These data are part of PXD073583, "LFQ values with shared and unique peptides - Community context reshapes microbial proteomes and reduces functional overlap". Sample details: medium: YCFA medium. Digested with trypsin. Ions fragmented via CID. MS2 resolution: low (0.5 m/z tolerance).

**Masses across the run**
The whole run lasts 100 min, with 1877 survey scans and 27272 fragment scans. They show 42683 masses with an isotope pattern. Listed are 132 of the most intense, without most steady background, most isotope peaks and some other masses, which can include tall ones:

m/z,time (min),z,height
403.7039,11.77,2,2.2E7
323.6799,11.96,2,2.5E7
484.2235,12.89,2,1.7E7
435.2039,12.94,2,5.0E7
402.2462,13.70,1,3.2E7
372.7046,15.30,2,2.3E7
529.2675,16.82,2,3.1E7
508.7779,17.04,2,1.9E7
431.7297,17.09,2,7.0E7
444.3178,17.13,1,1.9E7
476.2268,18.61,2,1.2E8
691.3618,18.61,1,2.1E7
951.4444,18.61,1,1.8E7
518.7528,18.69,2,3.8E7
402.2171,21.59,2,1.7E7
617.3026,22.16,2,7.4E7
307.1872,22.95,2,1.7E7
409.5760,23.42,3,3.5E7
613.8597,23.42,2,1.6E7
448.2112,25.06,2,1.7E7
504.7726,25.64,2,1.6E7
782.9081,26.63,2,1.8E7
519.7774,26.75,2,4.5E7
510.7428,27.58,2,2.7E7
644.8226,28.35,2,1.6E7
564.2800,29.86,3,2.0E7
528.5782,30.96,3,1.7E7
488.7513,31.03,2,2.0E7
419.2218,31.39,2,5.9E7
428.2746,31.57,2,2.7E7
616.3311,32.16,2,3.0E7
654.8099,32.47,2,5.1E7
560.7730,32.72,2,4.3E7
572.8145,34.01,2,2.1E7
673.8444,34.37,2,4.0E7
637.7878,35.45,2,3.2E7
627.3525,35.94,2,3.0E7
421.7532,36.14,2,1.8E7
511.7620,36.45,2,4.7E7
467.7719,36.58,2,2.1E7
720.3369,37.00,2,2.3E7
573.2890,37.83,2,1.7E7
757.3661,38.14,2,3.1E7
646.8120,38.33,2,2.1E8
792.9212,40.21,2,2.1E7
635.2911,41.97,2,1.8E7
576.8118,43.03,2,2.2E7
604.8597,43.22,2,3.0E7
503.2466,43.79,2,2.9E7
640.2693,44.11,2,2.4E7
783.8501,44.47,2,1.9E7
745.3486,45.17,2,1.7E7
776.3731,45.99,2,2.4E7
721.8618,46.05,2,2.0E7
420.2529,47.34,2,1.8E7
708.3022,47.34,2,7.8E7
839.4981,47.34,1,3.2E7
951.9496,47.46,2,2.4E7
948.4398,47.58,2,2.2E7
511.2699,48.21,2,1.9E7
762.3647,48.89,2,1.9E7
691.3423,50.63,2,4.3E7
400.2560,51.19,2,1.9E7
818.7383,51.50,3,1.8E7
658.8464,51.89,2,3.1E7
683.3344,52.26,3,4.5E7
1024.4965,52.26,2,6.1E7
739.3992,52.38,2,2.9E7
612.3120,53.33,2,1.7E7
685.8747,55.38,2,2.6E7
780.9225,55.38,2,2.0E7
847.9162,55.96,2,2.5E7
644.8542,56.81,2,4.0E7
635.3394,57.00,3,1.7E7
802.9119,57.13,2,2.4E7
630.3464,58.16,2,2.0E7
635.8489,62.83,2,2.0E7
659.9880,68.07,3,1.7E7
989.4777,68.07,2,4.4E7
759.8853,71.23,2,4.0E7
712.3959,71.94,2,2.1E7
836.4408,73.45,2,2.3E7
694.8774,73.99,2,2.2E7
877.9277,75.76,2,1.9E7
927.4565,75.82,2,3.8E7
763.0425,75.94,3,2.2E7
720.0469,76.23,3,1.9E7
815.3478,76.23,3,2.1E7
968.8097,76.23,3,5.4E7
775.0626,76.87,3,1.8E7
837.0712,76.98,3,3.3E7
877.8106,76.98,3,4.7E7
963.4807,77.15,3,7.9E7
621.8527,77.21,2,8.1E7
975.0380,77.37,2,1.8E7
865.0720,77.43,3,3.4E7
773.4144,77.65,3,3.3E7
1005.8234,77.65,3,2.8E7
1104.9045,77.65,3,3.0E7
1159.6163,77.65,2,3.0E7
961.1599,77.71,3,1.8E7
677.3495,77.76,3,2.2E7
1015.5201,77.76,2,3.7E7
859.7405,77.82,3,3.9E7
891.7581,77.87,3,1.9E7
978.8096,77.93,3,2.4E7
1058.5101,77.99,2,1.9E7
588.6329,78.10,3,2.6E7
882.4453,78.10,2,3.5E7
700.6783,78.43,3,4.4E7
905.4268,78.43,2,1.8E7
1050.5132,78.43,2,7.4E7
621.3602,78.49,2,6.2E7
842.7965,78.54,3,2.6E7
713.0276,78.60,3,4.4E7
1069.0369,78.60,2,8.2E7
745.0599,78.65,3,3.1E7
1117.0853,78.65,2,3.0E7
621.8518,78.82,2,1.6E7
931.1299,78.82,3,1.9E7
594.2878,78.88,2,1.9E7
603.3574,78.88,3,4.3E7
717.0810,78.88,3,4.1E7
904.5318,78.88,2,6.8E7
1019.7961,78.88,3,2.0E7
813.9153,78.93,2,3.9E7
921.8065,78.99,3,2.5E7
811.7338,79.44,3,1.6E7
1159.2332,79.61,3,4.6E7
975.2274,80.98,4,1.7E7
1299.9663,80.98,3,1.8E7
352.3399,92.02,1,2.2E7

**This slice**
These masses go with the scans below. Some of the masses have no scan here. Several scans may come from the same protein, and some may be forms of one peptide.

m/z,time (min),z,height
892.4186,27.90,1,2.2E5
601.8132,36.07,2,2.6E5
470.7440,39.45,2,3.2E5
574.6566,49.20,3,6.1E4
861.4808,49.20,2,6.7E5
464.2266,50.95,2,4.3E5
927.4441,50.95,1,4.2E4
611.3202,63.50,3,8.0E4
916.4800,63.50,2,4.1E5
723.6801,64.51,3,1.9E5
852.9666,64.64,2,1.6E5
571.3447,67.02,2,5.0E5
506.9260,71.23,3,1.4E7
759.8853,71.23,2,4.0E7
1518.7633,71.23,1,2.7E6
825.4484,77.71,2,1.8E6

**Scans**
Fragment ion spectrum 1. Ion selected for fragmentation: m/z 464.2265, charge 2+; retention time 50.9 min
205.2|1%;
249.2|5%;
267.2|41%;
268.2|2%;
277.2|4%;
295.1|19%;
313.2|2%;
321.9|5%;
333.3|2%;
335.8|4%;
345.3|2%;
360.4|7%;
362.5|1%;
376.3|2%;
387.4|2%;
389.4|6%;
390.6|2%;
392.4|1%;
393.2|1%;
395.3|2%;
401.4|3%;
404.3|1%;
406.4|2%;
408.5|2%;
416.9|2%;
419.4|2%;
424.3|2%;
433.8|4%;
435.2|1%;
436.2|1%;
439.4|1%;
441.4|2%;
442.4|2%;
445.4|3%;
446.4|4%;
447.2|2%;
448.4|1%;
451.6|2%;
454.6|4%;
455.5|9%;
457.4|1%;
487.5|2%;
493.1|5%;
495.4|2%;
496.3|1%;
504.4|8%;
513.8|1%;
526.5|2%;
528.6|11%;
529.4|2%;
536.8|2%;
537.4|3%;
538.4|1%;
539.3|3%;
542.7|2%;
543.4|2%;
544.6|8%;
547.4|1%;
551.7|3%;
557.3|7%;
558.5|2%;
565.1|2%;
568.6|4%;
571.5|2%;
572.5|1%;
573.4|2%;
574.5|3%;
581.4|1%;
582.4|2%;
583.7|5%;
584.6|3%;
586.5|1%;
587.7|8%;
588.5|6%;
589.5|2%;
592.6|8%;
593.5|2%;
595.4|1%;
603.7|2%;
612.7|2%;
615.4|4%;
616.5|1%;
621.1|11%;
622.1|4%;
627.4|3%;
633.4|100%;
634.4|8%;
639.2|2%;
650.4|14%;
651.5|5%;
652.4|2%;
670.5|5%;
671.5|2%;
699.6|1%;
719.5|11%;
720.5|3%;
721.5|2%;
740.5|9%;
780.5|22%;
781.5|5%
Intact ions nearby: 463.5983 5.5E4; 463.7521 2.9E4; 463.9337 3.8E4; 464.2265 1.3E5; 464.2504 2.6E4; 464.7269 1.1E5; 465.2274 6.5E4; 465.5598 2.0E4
Assignment: FFEDLEK (highly likely)
From: NDP-sugar epimerase, includes UDP-GlcNAc-inverting 4,6-dehydratase FlaA1 and capsular polysaccharide biosynthesis protein EpsC (SAMN02745229_01352, A0A1M5XVI3, Butyrivibrio fibrisolvens)
Peak identities: a2 at 267.2; b2-18 at 277.2; b2 at 295.1; y3 at 389.4; y3 M+1 at 390.6; b3 at 424.3; prec-18(2+) at 455.5; y4 at 504.4; b4 at 539.3; y5-18 at 615.4; y5-18 M+1 at 616.5; y5 at 633.4; b5 at 652.4; y6 at 780.5; b6 at 781.5

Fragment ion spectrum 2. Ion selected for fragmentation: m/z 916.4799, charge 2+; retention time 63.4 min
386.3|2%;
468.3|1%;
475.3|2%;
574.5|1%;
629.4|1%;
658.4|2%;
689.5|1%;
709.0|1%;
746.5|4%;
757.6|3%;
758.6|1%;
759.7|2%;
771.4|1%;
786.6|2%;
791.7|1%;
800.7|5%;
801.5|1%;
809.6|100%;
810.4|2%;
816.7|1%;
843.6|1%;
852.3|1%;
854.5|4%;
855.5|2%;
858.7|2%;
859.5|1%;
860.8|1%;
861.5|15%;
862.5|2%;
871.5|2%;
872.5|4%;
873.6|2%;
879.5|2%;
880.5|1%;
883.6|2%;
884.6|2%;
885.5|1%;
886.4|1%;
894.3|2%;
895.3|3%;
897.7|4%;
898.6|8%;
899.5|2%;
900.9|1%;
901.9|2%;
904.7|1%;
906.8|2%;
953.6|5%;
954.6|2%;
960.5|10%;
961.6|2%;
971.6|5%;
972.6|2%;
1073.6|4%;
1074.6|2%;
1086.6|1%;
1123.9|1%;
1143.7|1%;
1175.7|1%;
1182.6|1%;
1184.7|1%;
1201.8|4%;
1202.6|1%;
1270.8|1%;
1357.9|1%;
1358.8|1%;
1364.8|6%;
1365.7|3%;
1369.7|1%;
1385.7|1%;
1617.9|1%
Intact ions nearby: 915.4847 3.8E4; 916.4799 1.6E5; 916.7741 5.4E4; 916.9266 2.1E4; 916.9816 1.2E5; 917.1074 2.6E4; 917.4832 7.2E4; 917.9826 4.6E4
Assignment: TLPGVYQLVN[Deamidated]GDVNVSR (almost certain)
From: NDP-sugar epimerase, includes UDP-GlcNAc-inverting 4,6-dehydratase FlaA1 and capsular polysaccharide biosynthesis protein EpsC (SAMN02745229_01352, A0A1M5XVI3, Butyrivibrio fibrisolvens)
Peak identities: y4 at 475.3; y7 at 746.5; y15(2+) at 809.6; b8-18 at 854.5; y8 at 861.5; y8 M+1 at 862.5; b8 at 872.5; b8 M+1 at 873.6; b9-18 at 953.6; y9 at 960.5; y9 M+1 at 961.6; b9 at 971.6; b9 M+1 at 972.6; y10 at 1073.6; y10 M+1 at 1074.6; y11 at 1201.8; y11 M+1 at 1202.6; y12 at 1364.8; y12 M+1 at 1365.7

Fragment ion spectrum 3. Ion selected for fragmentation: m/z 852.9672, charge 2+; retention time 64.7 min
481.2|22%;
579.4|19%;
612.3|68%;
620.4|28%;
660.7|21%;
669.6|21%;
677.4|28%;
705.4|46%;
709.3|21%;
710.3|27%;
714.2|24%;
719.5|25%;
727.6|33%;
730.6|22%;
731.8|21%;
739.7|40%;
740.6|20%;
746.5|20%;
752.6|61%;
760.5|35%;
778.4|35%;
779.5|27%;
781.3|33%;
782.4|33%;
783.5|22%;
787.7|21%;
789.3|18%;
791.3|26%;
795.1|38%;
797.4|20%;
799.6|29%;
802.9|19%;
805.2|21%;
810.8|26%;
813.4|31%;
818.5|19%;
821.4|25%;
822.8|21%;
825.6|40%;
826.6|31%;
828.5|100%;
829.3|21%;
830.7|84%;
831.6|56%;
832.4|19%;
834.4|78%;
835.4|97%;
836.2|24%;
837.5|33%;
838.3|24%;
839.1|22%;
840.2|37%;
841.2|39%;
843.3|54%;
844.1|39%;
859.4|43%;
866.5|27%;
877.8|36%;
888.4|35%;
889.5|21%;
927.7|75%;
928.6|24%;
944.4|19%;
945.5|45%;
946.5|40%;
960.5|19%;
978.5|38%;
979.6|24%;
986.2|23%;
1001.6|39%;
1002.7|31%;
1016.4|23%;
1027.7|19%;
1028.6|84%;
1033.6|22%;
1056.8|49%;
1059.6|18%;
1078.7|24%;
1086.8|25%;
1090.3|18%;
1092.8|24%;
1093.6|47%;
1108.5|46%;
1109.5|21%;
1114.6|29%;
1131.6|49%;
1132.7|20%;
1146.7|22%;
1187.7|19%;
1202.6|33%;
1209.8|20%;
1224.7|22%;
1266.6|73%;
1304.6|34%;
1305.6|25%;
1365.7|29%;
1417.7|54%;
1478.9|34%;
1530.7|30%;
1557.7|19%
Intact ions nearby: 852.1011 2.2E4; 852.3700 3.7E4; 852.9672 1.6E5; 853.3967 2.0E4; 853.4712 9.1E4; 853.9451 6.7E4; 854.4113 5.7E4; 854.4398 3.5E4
Assignment: [Gln->pyro-Glu]-QIAAGGPVTVTDPNIIR (almost certain)
From: NDP-sugar epimerase, includes UDP-GlcNAc-inverting 4,6-dehydratase FlaA1 and capsular polysaccharide biosynthesis protein EpsC (SAMN02745229_01352, A0A1M5XVI3, Butyrivibrio fibrisolvens)
Peak identities: b6 at 481.2; y5 at 612.3; b8 at 677.4; y14(2+) at 705.4; b9 at 778.4; y7 at 828.5; y7 M+1 at 829.3; b10-18 at 859.4; y8 at 927.7; y8 M+1 at 928.6; b11-18 at 960.5; b11 at 978.5; b11 M+1 at 979.6; y9 at 1028.6; b12 at 1093.6; y11 at 1224.7; b14 at 1304.6; b14 M+1 at 1305.6; b15 at 1417.7

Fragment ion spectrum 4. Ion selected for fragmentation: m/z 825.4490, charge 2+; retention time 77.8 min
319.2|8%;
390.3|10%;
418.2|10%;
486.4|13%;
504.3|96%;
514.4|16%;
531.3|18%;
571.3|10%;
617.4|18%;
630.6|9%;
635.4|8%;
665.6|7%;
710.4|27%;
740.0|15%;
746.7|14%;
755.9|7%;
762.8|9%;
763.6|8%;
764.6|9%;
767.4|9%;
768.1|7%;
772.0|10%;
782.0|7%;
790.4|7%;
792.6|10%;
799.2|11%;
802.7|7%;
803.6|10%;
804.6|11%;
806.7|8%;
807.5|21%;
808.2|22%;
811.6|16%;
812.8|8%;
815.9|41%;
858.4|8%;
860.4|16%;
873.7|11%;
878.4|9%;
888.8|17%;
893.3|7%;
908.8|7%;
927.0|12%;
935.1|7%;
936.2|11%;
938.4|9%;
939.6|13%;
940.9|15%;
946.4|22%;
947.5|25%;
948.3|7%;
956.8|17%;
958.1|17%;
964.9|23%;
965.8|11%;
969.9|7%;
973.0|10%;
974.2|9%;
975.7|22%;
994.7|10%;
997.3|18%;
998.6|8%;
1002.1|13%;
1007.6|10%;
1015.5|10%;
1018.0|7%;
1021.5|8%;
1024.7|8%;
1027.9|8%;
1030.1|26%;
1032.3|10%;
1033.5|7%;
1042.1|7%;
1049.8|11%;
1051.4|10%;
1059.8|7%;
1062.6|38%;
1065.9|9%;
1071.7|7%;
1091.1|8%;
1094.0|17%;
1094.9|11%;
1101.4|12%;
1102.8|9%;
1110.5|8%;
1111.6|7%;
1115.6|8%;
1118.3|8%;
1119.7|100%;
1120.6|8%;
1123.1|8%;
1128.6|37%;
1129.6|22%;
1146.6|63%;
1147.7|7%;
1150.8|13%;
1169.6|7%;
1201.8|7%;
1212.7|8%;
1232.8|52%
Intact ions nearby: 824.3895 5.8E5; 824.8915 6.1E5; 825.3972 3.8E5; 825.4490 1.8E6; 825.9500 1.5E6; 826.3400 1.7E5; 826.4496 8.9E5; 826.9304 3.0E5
Assignment: FGNVLGSN[Deamidated]GSVIPLFK (almost certain)
From: NDP-sugar epimerase, includes UDP-GlcNAc-inverting 4,6-dehydratase FlaA1 and capsular polysaccharide biosynthesis protein EpsC (SAMN02745229_01352, A0A1M5XVI3, Butyrivibrio fibrisolvens)
Peak identities: b3 at 319.2; a4 or y3-17 at 390.3; b4 at 418.2; y4-18 at 486.4; y4 at 504.3; b5-17 at 514.4; b5 at 531.3; b6-17 at 571.3; y5 at 617.4; b8 at 790.4; y7 at 803.6; y8 at 860.4; y9 at 975.7; b11-18 at 1015.5; b11 at 1033.5; y10 at 1062.6; y11 at 1119.7; y11 M+1 at 1120.6; b12-18 at 1128.6; b12 at 1146.6; b12 M+1 at 1147.7; y12 at 1232.8

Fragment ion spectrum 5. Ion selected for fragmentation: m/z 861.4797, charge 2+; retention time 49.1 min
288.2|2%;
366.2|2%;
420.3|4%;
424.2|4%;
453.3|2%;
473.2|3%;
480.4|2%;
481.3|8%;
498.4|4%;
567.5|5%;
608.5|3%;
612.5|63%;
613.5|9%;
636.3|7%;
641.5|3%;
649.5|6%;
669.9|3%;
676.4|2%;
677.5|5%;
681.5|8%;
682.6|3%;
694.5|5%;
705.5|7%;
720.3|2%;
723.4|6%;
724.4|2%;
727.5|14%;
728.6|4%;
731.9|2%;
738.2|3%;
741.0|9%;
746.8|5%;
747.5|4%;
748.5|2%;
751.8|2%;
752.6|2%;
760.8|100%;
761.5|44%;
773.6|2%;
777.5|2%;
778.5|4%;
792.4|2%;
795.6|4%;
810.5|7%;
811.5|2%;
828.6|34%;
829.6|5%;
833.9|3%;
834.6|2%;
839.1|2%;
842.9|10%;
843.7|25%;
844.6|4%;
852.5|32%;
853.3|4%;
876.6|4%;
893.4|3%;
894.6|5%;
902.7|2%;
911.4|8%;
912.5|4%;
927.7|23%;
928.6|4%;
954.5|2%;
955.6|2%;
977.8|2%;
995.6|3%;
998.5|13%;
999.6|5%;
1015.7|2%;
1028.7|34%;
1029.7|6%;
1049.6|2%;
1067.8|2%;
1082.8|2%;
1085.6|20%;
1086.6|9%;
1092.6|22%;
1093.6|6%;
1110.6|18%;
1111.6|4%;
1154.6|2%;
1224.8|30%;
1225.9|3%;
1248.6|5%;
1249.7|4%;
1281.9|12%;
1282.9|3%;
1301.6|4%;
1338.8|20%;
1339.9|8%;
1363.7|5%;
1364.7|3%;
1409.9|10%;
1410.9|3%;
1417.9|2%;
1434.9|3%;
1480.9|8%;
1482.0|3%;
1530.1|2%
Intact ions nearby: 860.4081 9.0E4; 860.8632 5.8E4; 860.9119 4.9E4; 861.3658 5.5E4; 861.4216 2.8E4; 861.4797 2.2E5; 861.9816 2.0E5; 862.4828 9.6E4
Relative to scan 3, this peptide measures about 17.02 Da heavier. Recurring here: scan 3's y5, y7, y8, y9, y11 and y14(2+). Moved by the same mass: that scan's b8 to 694.5, b9 to 795.6, b11 to 995.6, b12 to 1110.6, b15 to 1434.9.
Assignment: QIAAGGPVTVTDPNIIR (almost certain)
From: NDP-sugar epimerase, includes UDP-GlcNAc-inverting 4,6-dehydratase FlaA1 and capsular polysaccharide biosynthesis protein EpsC (SAMN02745229_01352, A0A1M5XVI3, Butyrivibrio fibrisolvens)
Peak identities: y2 at 288.2; b5-17 at 424.2; b6-18 at 480.4; b6-17 at 481.3; a7 at 567.5; y5 at 612.5; y5 M+1 at 613.5; y12(2+) at 641.5; b8-18 at 676.4; b8-17 at 677.5; b8 at 694.5; y14(2+) at 705.5; y6 at 727.5; y6 M+1 at 728.6; y15(2+) at 741.0; b9-18 at 777.5; b9-17 at 778.5; b9 at 795.6; y7-18 at 810.5; y7 at 828.6; y7 M+1 at 829.6; prec-18(2+) at 852.5; b10-18 at 876.6; b10 at 894.6; y8 at 927.7; y8 M+1 at 928.6; b11 at 995.6; y9 at 1028.7; y9 M+1 at 1029.7; b12-18 at 1092.6; b12 at 1110.6; b12 M+1 at 1111.6; y11 at 1224.8; y11 M+1 at 1225.9; y12 at 1281.9; y12 M+1 at 1282.9; y13 at 1338.8; y13 M+1 at 1339.9; y14 at 1409.9; y14 M+1 at 1410.9; b15-17 at 1417.9; b15 at 1434.9; y15 at 1480.9; y15 M+1 at 1482.0

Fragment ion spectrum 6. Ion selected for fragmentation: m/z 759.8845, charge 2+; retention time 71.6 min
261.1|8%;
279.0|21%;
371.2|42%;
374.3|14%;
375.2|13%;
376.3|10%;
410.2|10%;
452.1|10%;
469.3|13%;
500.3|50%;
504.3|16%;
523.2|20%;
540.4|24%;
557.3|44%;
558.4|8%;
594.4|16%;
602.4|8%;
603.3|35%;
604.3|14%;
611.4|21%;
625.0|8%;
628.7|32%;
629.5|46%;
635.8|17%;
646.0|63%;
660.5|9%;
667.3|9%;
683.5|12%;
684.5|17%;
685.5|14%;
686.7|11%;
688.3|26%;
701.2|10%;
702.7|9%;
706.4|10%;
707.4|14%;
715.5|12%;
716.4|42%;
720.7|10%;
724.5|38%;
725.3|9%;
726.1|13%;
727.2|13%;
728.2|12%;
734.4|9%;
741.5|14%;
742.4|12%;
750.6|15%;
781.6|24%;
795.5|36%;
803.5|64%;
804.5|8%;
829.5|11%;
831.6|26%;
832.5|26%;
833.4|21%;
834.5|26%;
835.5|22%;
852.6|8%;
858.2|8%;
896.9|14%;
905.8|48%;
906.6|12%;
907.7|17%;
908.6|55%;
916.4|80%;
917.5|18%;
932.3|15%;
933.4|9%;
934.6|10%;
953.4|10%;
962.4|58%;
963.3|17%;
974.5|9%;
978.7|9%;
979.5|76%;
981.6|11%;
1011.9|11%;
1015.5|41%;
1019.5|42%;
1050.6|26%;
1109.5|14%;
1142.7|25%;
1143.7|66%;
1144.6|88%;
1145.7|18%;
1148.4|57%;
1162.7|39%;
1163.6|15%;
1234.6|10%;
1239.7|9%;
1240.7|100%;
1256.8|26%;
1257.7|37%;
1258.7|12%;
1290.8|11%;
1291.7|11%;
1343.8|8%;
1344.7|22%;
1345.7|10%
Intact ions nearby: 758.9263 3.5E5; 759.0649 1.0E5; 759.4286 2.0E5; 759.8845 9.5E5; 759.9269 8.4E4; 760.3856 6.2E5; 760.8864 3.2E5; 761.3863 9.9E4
Assignment: GGEIFVLDMGEPVR (almost certain)
From: NDP-sugar epimerase, includes UDP-GlcNAc-inverting 4,6-dehydratase FlaA1 and capsular polysaccharide biosynthesis protein EpsC (SAMN02745229_01352, A0A1M5XVI3, Butyrivibrio fibrisolvens)
Peak identities: y3 at 371.2; y4 at 500.3; b5 at 504.3; y5 at 557.3; y5 M+1 at 558.4; b6 at 603.3; b6 M+1 at 604.3; y6 at 688.3; b7 at 716.4; y7 at 803.5; y7 M+1 at 804.5; y8 at 916.4; y8 M+1 at 917.5; b9 at 962.4; b9 M+1 at 963.3; y9 at 1015.5; b10 at 1019.5; b11 at 1148.4; y10 at 1162.7; y10 M+1 at 1163.6; b13 at 1344.7; b13 M+1 at 1345.7

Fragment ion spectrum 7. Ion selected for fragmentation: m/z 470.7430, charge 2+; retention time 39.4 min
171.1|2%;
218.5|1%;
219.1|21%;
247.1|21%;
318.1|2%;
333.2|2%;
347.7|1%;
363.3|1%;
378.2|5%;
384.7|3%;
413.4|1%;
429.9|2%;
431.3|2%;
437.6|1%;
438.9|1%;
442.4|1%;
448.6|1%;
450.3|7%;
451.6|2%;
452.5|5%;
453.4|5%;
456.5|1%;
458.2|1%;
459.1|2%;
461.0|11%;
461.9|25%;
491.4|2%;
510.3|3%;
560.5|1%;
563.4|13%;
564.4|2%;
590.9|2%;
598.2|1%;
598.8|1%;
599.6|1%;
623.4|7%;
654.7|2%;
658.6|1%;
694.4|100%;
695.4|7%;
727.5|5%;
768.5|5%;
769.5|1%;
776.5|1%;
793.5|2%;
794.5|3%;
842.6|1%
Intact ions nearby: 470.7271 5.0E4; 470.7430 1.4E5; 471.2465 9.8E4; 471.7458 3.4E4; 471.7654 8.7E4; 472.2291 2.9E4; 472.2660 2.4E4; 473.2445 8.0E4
Assignment: FVMISTDK (almost certain)
From: NDP-sugar epimerase, includes UDP-GlcNAc-inverting 4,6-dehydratase FlaA1 and capsular polysaccharide biosynthesis protein EpsC (SAMN02745229_01352, A0A1M5XVI3, Butyrivibrio fibrisolvens)
Peak identities: a2 at 219.1; b2 at 247.1; b3 at 378.2; y4 at 450.3; prec-18(2+) at 461.9; b4 at 491.4; y5 at 563.4; y5 M+1 at 564.4; y6 at 694.4; y6 M+1 at 695.4; b7 at 794.5

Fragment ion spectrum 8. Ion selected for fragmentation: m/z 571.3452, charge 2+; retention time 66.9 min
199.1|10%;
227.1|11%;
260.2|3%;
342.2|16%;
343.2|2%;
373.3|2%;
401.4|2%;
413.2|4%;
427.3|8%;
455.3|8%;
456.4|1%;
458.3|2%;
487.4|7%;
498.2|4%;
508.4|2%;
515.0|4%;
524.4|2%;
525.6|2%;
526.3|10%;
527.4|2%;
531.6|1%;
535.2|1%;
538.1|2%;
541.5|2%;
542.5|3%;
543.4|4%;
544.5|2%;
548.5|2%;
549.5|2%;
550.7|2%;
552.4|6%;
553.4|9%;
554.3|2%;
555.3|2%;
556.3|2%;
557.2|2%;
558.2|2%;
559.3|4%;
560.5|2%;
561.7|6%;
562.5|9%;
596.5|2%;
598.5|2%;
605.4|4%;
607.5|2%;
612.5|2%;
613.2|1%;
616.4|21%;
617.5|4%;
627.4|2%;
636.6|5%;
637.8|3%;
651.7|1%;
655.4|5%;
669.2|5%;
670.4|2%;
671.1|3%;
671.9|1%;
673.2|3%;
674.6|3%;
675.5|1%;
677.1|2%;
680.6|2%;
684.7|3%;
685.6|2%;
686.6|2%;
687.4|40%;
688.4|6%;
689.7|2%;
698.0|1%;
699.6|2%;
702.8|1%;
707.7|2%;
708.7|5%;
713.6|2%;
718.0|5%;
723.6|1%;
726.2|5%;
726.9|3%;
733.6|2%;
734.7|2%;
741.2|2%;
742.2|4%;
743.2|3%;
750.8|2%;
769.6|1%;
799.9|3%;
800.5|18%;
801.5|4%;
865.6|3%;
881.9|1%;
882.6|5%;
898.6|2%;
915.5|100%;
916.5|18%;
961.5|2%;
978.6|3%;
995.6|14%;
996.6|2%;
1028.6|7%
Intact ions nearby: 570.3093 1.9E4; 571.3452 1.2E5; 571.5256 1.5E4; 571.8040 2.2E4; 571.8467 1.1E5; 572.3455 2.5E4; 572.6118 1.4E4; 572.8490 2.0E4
Assignment: ILDLAENLIK (almost certain)
From: NDP-sugar epimerase, includes UDP-GlcNAc-inverting 4,6-dehydratase FlaA1 and capsular polysaccharide biosynthesis protein EpsC (SAMN02745229_01352, A0A1M5XVI3, Butyrivibrio fibrisolvens)
Peak identities: a2 at 199.1; b2 at 227.1; y2 at 260.2; b3 at 342.2; a4 at 427.3; b4 at 455.3; b4 M+1 at 456.4; y4 at 487.4; b5 at 526.3; b5 M+1 at 527.4; prec-18(2+) at 562.5; y5 at 616.4; y5 M+1 at 617.5; a6 at 627.4; b6 at 655.4; y6 at 687.4; y6 M+1 at 688.4; y7 at 800.5; y7 M+1 at 801.5; b8-17 at 865.6; b8 at 882.6; y8 at 915.5; y8 M+1 at 916.5; b9-17 at 978.6; b9 at 995.6; b9 M+1 at 996.6; y9 at 1028.6

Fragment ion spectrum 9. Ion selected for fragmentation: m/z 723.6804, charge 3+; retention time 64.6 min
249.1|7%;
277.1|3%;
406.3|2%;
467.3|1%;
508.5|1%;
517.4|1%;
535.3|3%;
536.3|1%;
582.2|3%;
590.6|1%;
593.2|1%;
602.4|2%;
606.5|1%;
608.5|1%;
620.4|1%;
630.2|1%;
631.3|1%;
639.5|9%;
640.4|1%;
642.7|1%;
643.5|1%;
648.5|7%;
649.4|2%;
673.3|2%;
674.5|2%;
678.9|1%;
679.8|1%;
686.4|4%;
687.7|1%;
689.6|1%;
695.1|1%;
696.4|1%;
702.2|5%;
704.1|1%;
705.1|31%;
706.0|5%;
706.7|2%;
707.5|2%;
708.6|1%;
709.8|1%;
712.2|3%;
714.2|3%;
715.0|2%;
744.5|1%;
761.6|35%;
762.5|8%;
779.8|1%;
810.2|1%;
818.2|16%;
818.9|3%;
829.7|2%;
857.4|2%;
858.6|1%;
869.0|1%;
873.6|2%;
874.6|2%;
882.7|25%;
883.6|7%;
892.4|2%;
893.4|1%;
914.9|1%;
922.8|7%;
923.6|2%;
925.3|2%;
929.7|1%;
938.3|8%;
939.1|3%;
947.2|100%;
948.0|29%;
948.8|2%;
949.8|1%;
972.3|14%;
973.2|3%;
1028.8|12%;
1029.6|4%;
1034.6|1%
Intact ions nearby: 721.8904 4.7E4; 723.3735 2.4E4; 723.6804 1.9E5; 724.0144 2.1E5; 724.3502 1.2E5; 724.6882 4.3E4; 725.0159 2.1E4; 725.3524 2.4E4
Assignment: LYEELLMDEEGLKDTENK (almost certain)
From: NDP-sugar epimerase, includes UDP-GlcNAc-inverting 4,6-dehydratase FlaA1 and capsular polysaccharide biosynthesis protein EpsC (SAMN02745229_01352, A0A1M5XVI3, Butyrivibrio fibrisolvens)
Peak identities: a2 at 249.1; b2 at 277.1; b4 at 535.3; b4 M+1 at 536.3; y10(2+) at 582.2; y11(2+) at 639.5; b5 at 648.5; b5 M+1 at 649.4; y12(2+) at 705.1; y13(2+) or b6 at 761.6; y14(2+) at 818.2; y15(2+) at 882.7; y16-18(2+) at 938.3; y16(2+) at 947.2; y17(2+) at 1028.8

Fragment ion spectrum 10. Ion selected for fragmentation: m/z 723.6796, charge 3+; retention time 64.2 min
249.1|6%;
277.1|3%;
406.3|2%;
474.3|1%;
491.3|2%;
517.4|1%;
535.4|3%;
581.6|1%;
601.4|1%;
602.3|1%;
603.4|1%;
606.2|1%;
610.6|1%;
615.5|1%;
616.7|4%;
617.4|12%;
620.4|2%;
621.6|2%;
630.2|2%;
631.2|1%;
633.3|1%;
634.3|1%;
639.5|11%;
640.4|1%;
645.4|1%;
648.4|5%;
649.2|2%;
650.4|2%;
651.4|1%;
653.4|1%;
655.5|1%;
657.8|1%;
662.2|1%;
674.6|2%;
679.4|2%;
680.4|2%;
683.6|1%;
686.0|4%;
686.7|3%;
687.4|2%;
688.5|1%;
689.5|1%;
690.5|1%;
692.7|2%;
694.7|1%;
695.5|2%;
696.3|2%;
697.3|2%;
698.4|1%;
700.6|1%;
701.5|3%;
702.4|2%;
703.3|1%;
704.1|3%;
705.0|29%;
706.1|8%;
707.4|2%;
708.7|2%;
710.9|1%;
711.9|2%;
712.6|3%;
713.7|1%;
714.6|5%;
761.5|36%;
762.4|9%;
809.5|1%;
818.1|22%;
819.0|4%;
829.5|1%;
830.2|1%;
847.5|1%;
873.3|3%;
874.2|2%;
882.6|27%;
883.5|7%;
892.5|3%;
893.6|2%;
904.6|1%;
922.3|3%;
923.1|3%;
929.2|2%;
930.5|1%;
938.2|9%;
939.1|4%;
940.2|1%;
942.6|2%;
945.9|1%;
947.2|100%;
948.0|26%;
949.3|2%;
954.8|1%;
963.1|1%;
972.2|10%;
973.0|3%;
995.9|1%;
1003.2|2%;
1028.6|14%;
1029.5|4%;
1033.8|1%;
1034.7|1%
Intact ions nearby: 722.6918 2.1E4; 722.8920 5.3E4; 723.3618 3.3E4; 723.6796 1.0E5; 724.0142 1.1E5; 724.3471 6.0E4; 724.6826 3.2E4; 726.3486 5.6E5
The same precursor as scan 9 and at about the same time. Recurring here: scan 9's b4, b5, y11(2+), y12(2+), y14(2+), y15(2+), y16(2+) and y17(2+).
Assignment: LYEELLMDEEGLKDTENK (almost certain)
From: NDP-sugar epimerase, includes UDP-GlcNAc-inverting 4,6-dehydratase FlaA1 and capsular polysaccharide biosynthesis protein EpsC (SAMN02745229_01352, A0A1M5XVI3, Butyrivibrio fibrisolvens)
Peak identities: b2 at 277.1; b4 at 535.4; y11(2+) at 639.5; b5 at 648.4; b5 M+1 at 649.2; y12(2+) at 705.0; b6 or y13(2+) at 761.5; y14(2+) at 818.1; y15(2+) at 882.6; b7 at 892.5; b7 M+1 at 893.6; y16-18(2+) at 938.2; y16(2+) at 947.2; y17(2+) at 1028.6

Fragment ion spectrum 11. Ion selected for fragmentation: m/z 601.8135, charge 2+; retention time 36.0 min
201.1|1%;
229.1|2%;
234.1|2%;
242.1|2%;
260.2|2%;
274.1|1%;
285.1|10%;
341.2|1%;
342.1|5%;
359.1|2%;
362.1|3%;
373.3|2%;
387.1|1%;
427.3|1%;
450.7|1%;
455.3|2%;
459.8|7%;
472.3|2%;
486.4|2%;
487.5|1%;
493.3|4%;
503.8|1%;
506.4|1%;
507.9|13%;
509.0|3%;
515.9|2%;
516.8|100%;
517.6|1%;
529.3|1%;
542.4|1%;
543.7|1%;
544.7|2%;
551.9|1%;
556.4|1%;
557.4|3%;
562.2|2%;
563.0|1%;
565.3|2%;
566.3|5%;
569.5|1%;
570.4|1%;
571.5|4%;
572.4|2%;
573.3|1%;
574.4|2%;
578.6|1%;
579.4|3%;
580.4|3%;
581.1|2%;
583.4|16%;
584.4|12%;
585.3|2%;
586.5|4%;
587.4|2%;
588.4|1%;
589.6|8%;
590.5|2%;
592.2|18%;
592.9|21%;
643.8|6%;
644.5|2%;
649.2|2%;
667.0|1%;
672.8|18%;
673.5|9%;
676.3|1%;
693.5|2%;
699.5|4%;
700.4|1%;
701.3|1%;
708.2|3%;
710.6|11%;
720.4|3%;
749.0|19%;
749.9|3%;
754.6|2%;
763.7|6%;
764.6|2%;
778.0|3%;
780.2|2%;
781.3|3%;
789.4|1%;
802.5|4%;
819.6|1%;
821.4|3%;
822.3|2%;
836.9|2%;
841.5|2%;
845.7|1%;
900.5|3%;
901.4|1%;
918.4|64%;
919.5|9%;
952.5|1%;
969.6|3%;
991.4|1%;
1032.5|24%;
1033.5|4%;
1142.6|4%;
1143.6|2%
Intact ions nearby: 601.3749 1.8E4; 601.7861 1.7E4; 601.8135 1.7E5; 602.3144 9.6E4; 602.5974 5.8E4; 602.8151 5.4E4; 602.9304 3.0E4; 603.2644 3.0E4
Assignment: AVNPTNIMGASK (almost certain)
From: NDP-sugar epimerase, includes UDP-GlcNAc-inverting 4,6-dehydratase FlaA1 and capsular polysaccharide biosynthesis protein EpsC (SAMN02745229_01352, A0A1M5XVI3, Butyrivibrio fibrisolvens)
Peak identities: b3 at 285.1; y4 at 362.1; a5 at 455.3; y9(2+) at 459.8; y5 at 493.3; y10-18(2+) at 507.9; y10(2+) at 516.8; y11(2+) at 566.3; b6-17 at 580.4; prec-18(2+) at 592.9; b7 at 710.6; y7 at 720.4; y8 at 821.4; y8 M+1 at 822.3; b8 at 841.5; y9-18 at 900.5; y9 at 918.4; y9 M+1 at 919.5; b10 at 969.6; y10 at 1032.5; y10 M+1 at 1033.5

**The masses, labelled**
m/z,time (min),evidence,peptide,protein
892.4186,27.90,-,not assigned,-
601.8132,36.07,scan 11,AVNPTNIMGASK,"NDP-sugar epimerase, includes UDP-GlcNAc-inverting 4,6-dehydratase FlaA1 and capsular polysaccharide biosynthesis protein EpsC (A0A1M5XVI3)"
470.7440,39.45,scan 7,FVMISTDK,"NDP-sugar epimerase, includes UDP-GlcNAc-inverting 4,6-dehydratase FlaA1 and capsular polysaccharide biosynthesis protein EpsC (A0A1M5XVI3)"
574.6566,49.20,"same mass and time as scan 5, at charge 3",QIAAGGPVTVTDPNIIR,"NDP-sugar epimerase, includes UDP-GlcNAc-inverting 4,6-dehydratase FlaA1 and capsular polysaccharide biosynthesis protein EpsC (A0A1M5XVI3)"
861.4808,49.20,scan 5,QIAAGGPVTVTDPNIIR,"NDP-sugar epimerase, includes UDP-GlcNAc-inverting 4,6-dehydratase FlaA1 and capsular polysaccharide biosynthesis protein EpsC (A0A1M5XVI3)"
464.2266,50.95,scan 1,FFEDLEK,"NDP-sugar epimerase, includes UDP-GlcNAc-inverting 4,6-dehydratase FlaA1 and capsular polysaccharide biosynthesis protein EpsC (A0A1M5XVI3)"
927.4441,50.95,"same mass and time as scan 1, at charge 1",FFEDLEK,"NDP-sugar epimerase, includes UDP-GlcNAc-inverting 4,6-dehydratase FlaA1 and capsular polysaccharide biosynthesis protein EpsC (A0A1M5XVI3)"
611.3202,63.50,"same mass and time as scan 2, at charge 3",TLPGVYQLVN[Deamidated]GDVNVSR,"NDP-sugar epimerase, includes UDP-GlcNAc-inverting 4,6-dehydratase FlaA1 and capsular polysaccharide biosynthesis protein EpsC (A0A1M5XVI3)"
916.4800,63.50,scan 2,TLPGVYQLVN[Deamidated]GDVNVSR,"NDP-sugar epimerase, includes UDP-GlcNAc-inverting 4,6-dehydratase FlaA1 and capsular polysaccharide biosynthesis protein EpsC (A0A1M5XVI3)"
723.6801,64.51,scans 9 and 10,LYEELLMDEEGLKDTENK,"NDP-sugar epimerase, includes UDP-GlcNAc-inverting 4,6-dehydratase FlaA1 and capsular polysaccharide biosynthesis protein EpsC (A0A1M5XVI3)"
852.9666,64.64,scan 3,[Gln->pyro-Glu]-QIAAGGPVTVTDPNIIR,"NDP-sugar epimerase, includes UDP-GlcNAc-inverting 4,6-dehydratase FlaA1 and capsular polysaccharide biosynthesis protein EpsC (A0A1M5XVI3)"
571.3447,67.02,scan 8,ILDLAENLIK,"NDP-sugar epimerase, includes UDP-GlcNAc-inverting 4,6-dehydratase FlaA1 and capsular polysaccharide biosynthesis protein EpsC (A0A1M5XVI3)"
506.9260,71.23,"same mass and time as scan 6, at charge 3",GGEIFVLDMGEPVR,"NDP-sugar epimerase, includes UDP-GlcNAc-inverting 4,6-dehydratase FlaA1 and capsular polysaccharide biosynthesis protein EpsC (A0A1M5XVI3)"
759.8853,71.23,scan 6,GGEIFVLDMGEPVR,"NDP-sugar epimerase, includes UDP-GlcNAc-inverting 4,6-dehydratase FlaA1 and capsular polysaccharide biosynthesis protein EpsC (A0A1M5XVI3)"
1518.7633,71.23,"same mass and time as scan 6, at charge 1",GGEIFVLDMGEPVR,"NDP-sugar epimerase, includes UDP-GlcNAc-inverting 4,6-dehydratase FlaA1 and capsular polysaccharide biosynthesis protein EpsC (A0A1M5XVI3)"
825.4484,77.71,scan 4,FGNVLGSN[Deamidated]GSVIPLFK,"NDP-sugar epimerase, includes UDP-GlcNAc-inverting 4,6-dehydratase FlaA1 and capsular polysaccharide biosynthesis protein EpsC (A0A1M5XVI3)"

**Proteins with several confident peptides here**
- Scans 1, 2, 3, 4, 5, 6, 7, 8, 9, 10 and 11: 9 peptides of NDP-sugar epimerase, includes UDP-GlcNAc-inverting 4,6-dehydratase FlaA1 and capsular polysaccharide biosynthesis protein EpsC (SAMN02745229_01352, A0A1M5XVI3, Butyrivibrio fibrisolvens). These scans cover residues 252-268, 417-436, 459-474, 476-492, 513-536, 559-576 and 591-597 of its 649 residues.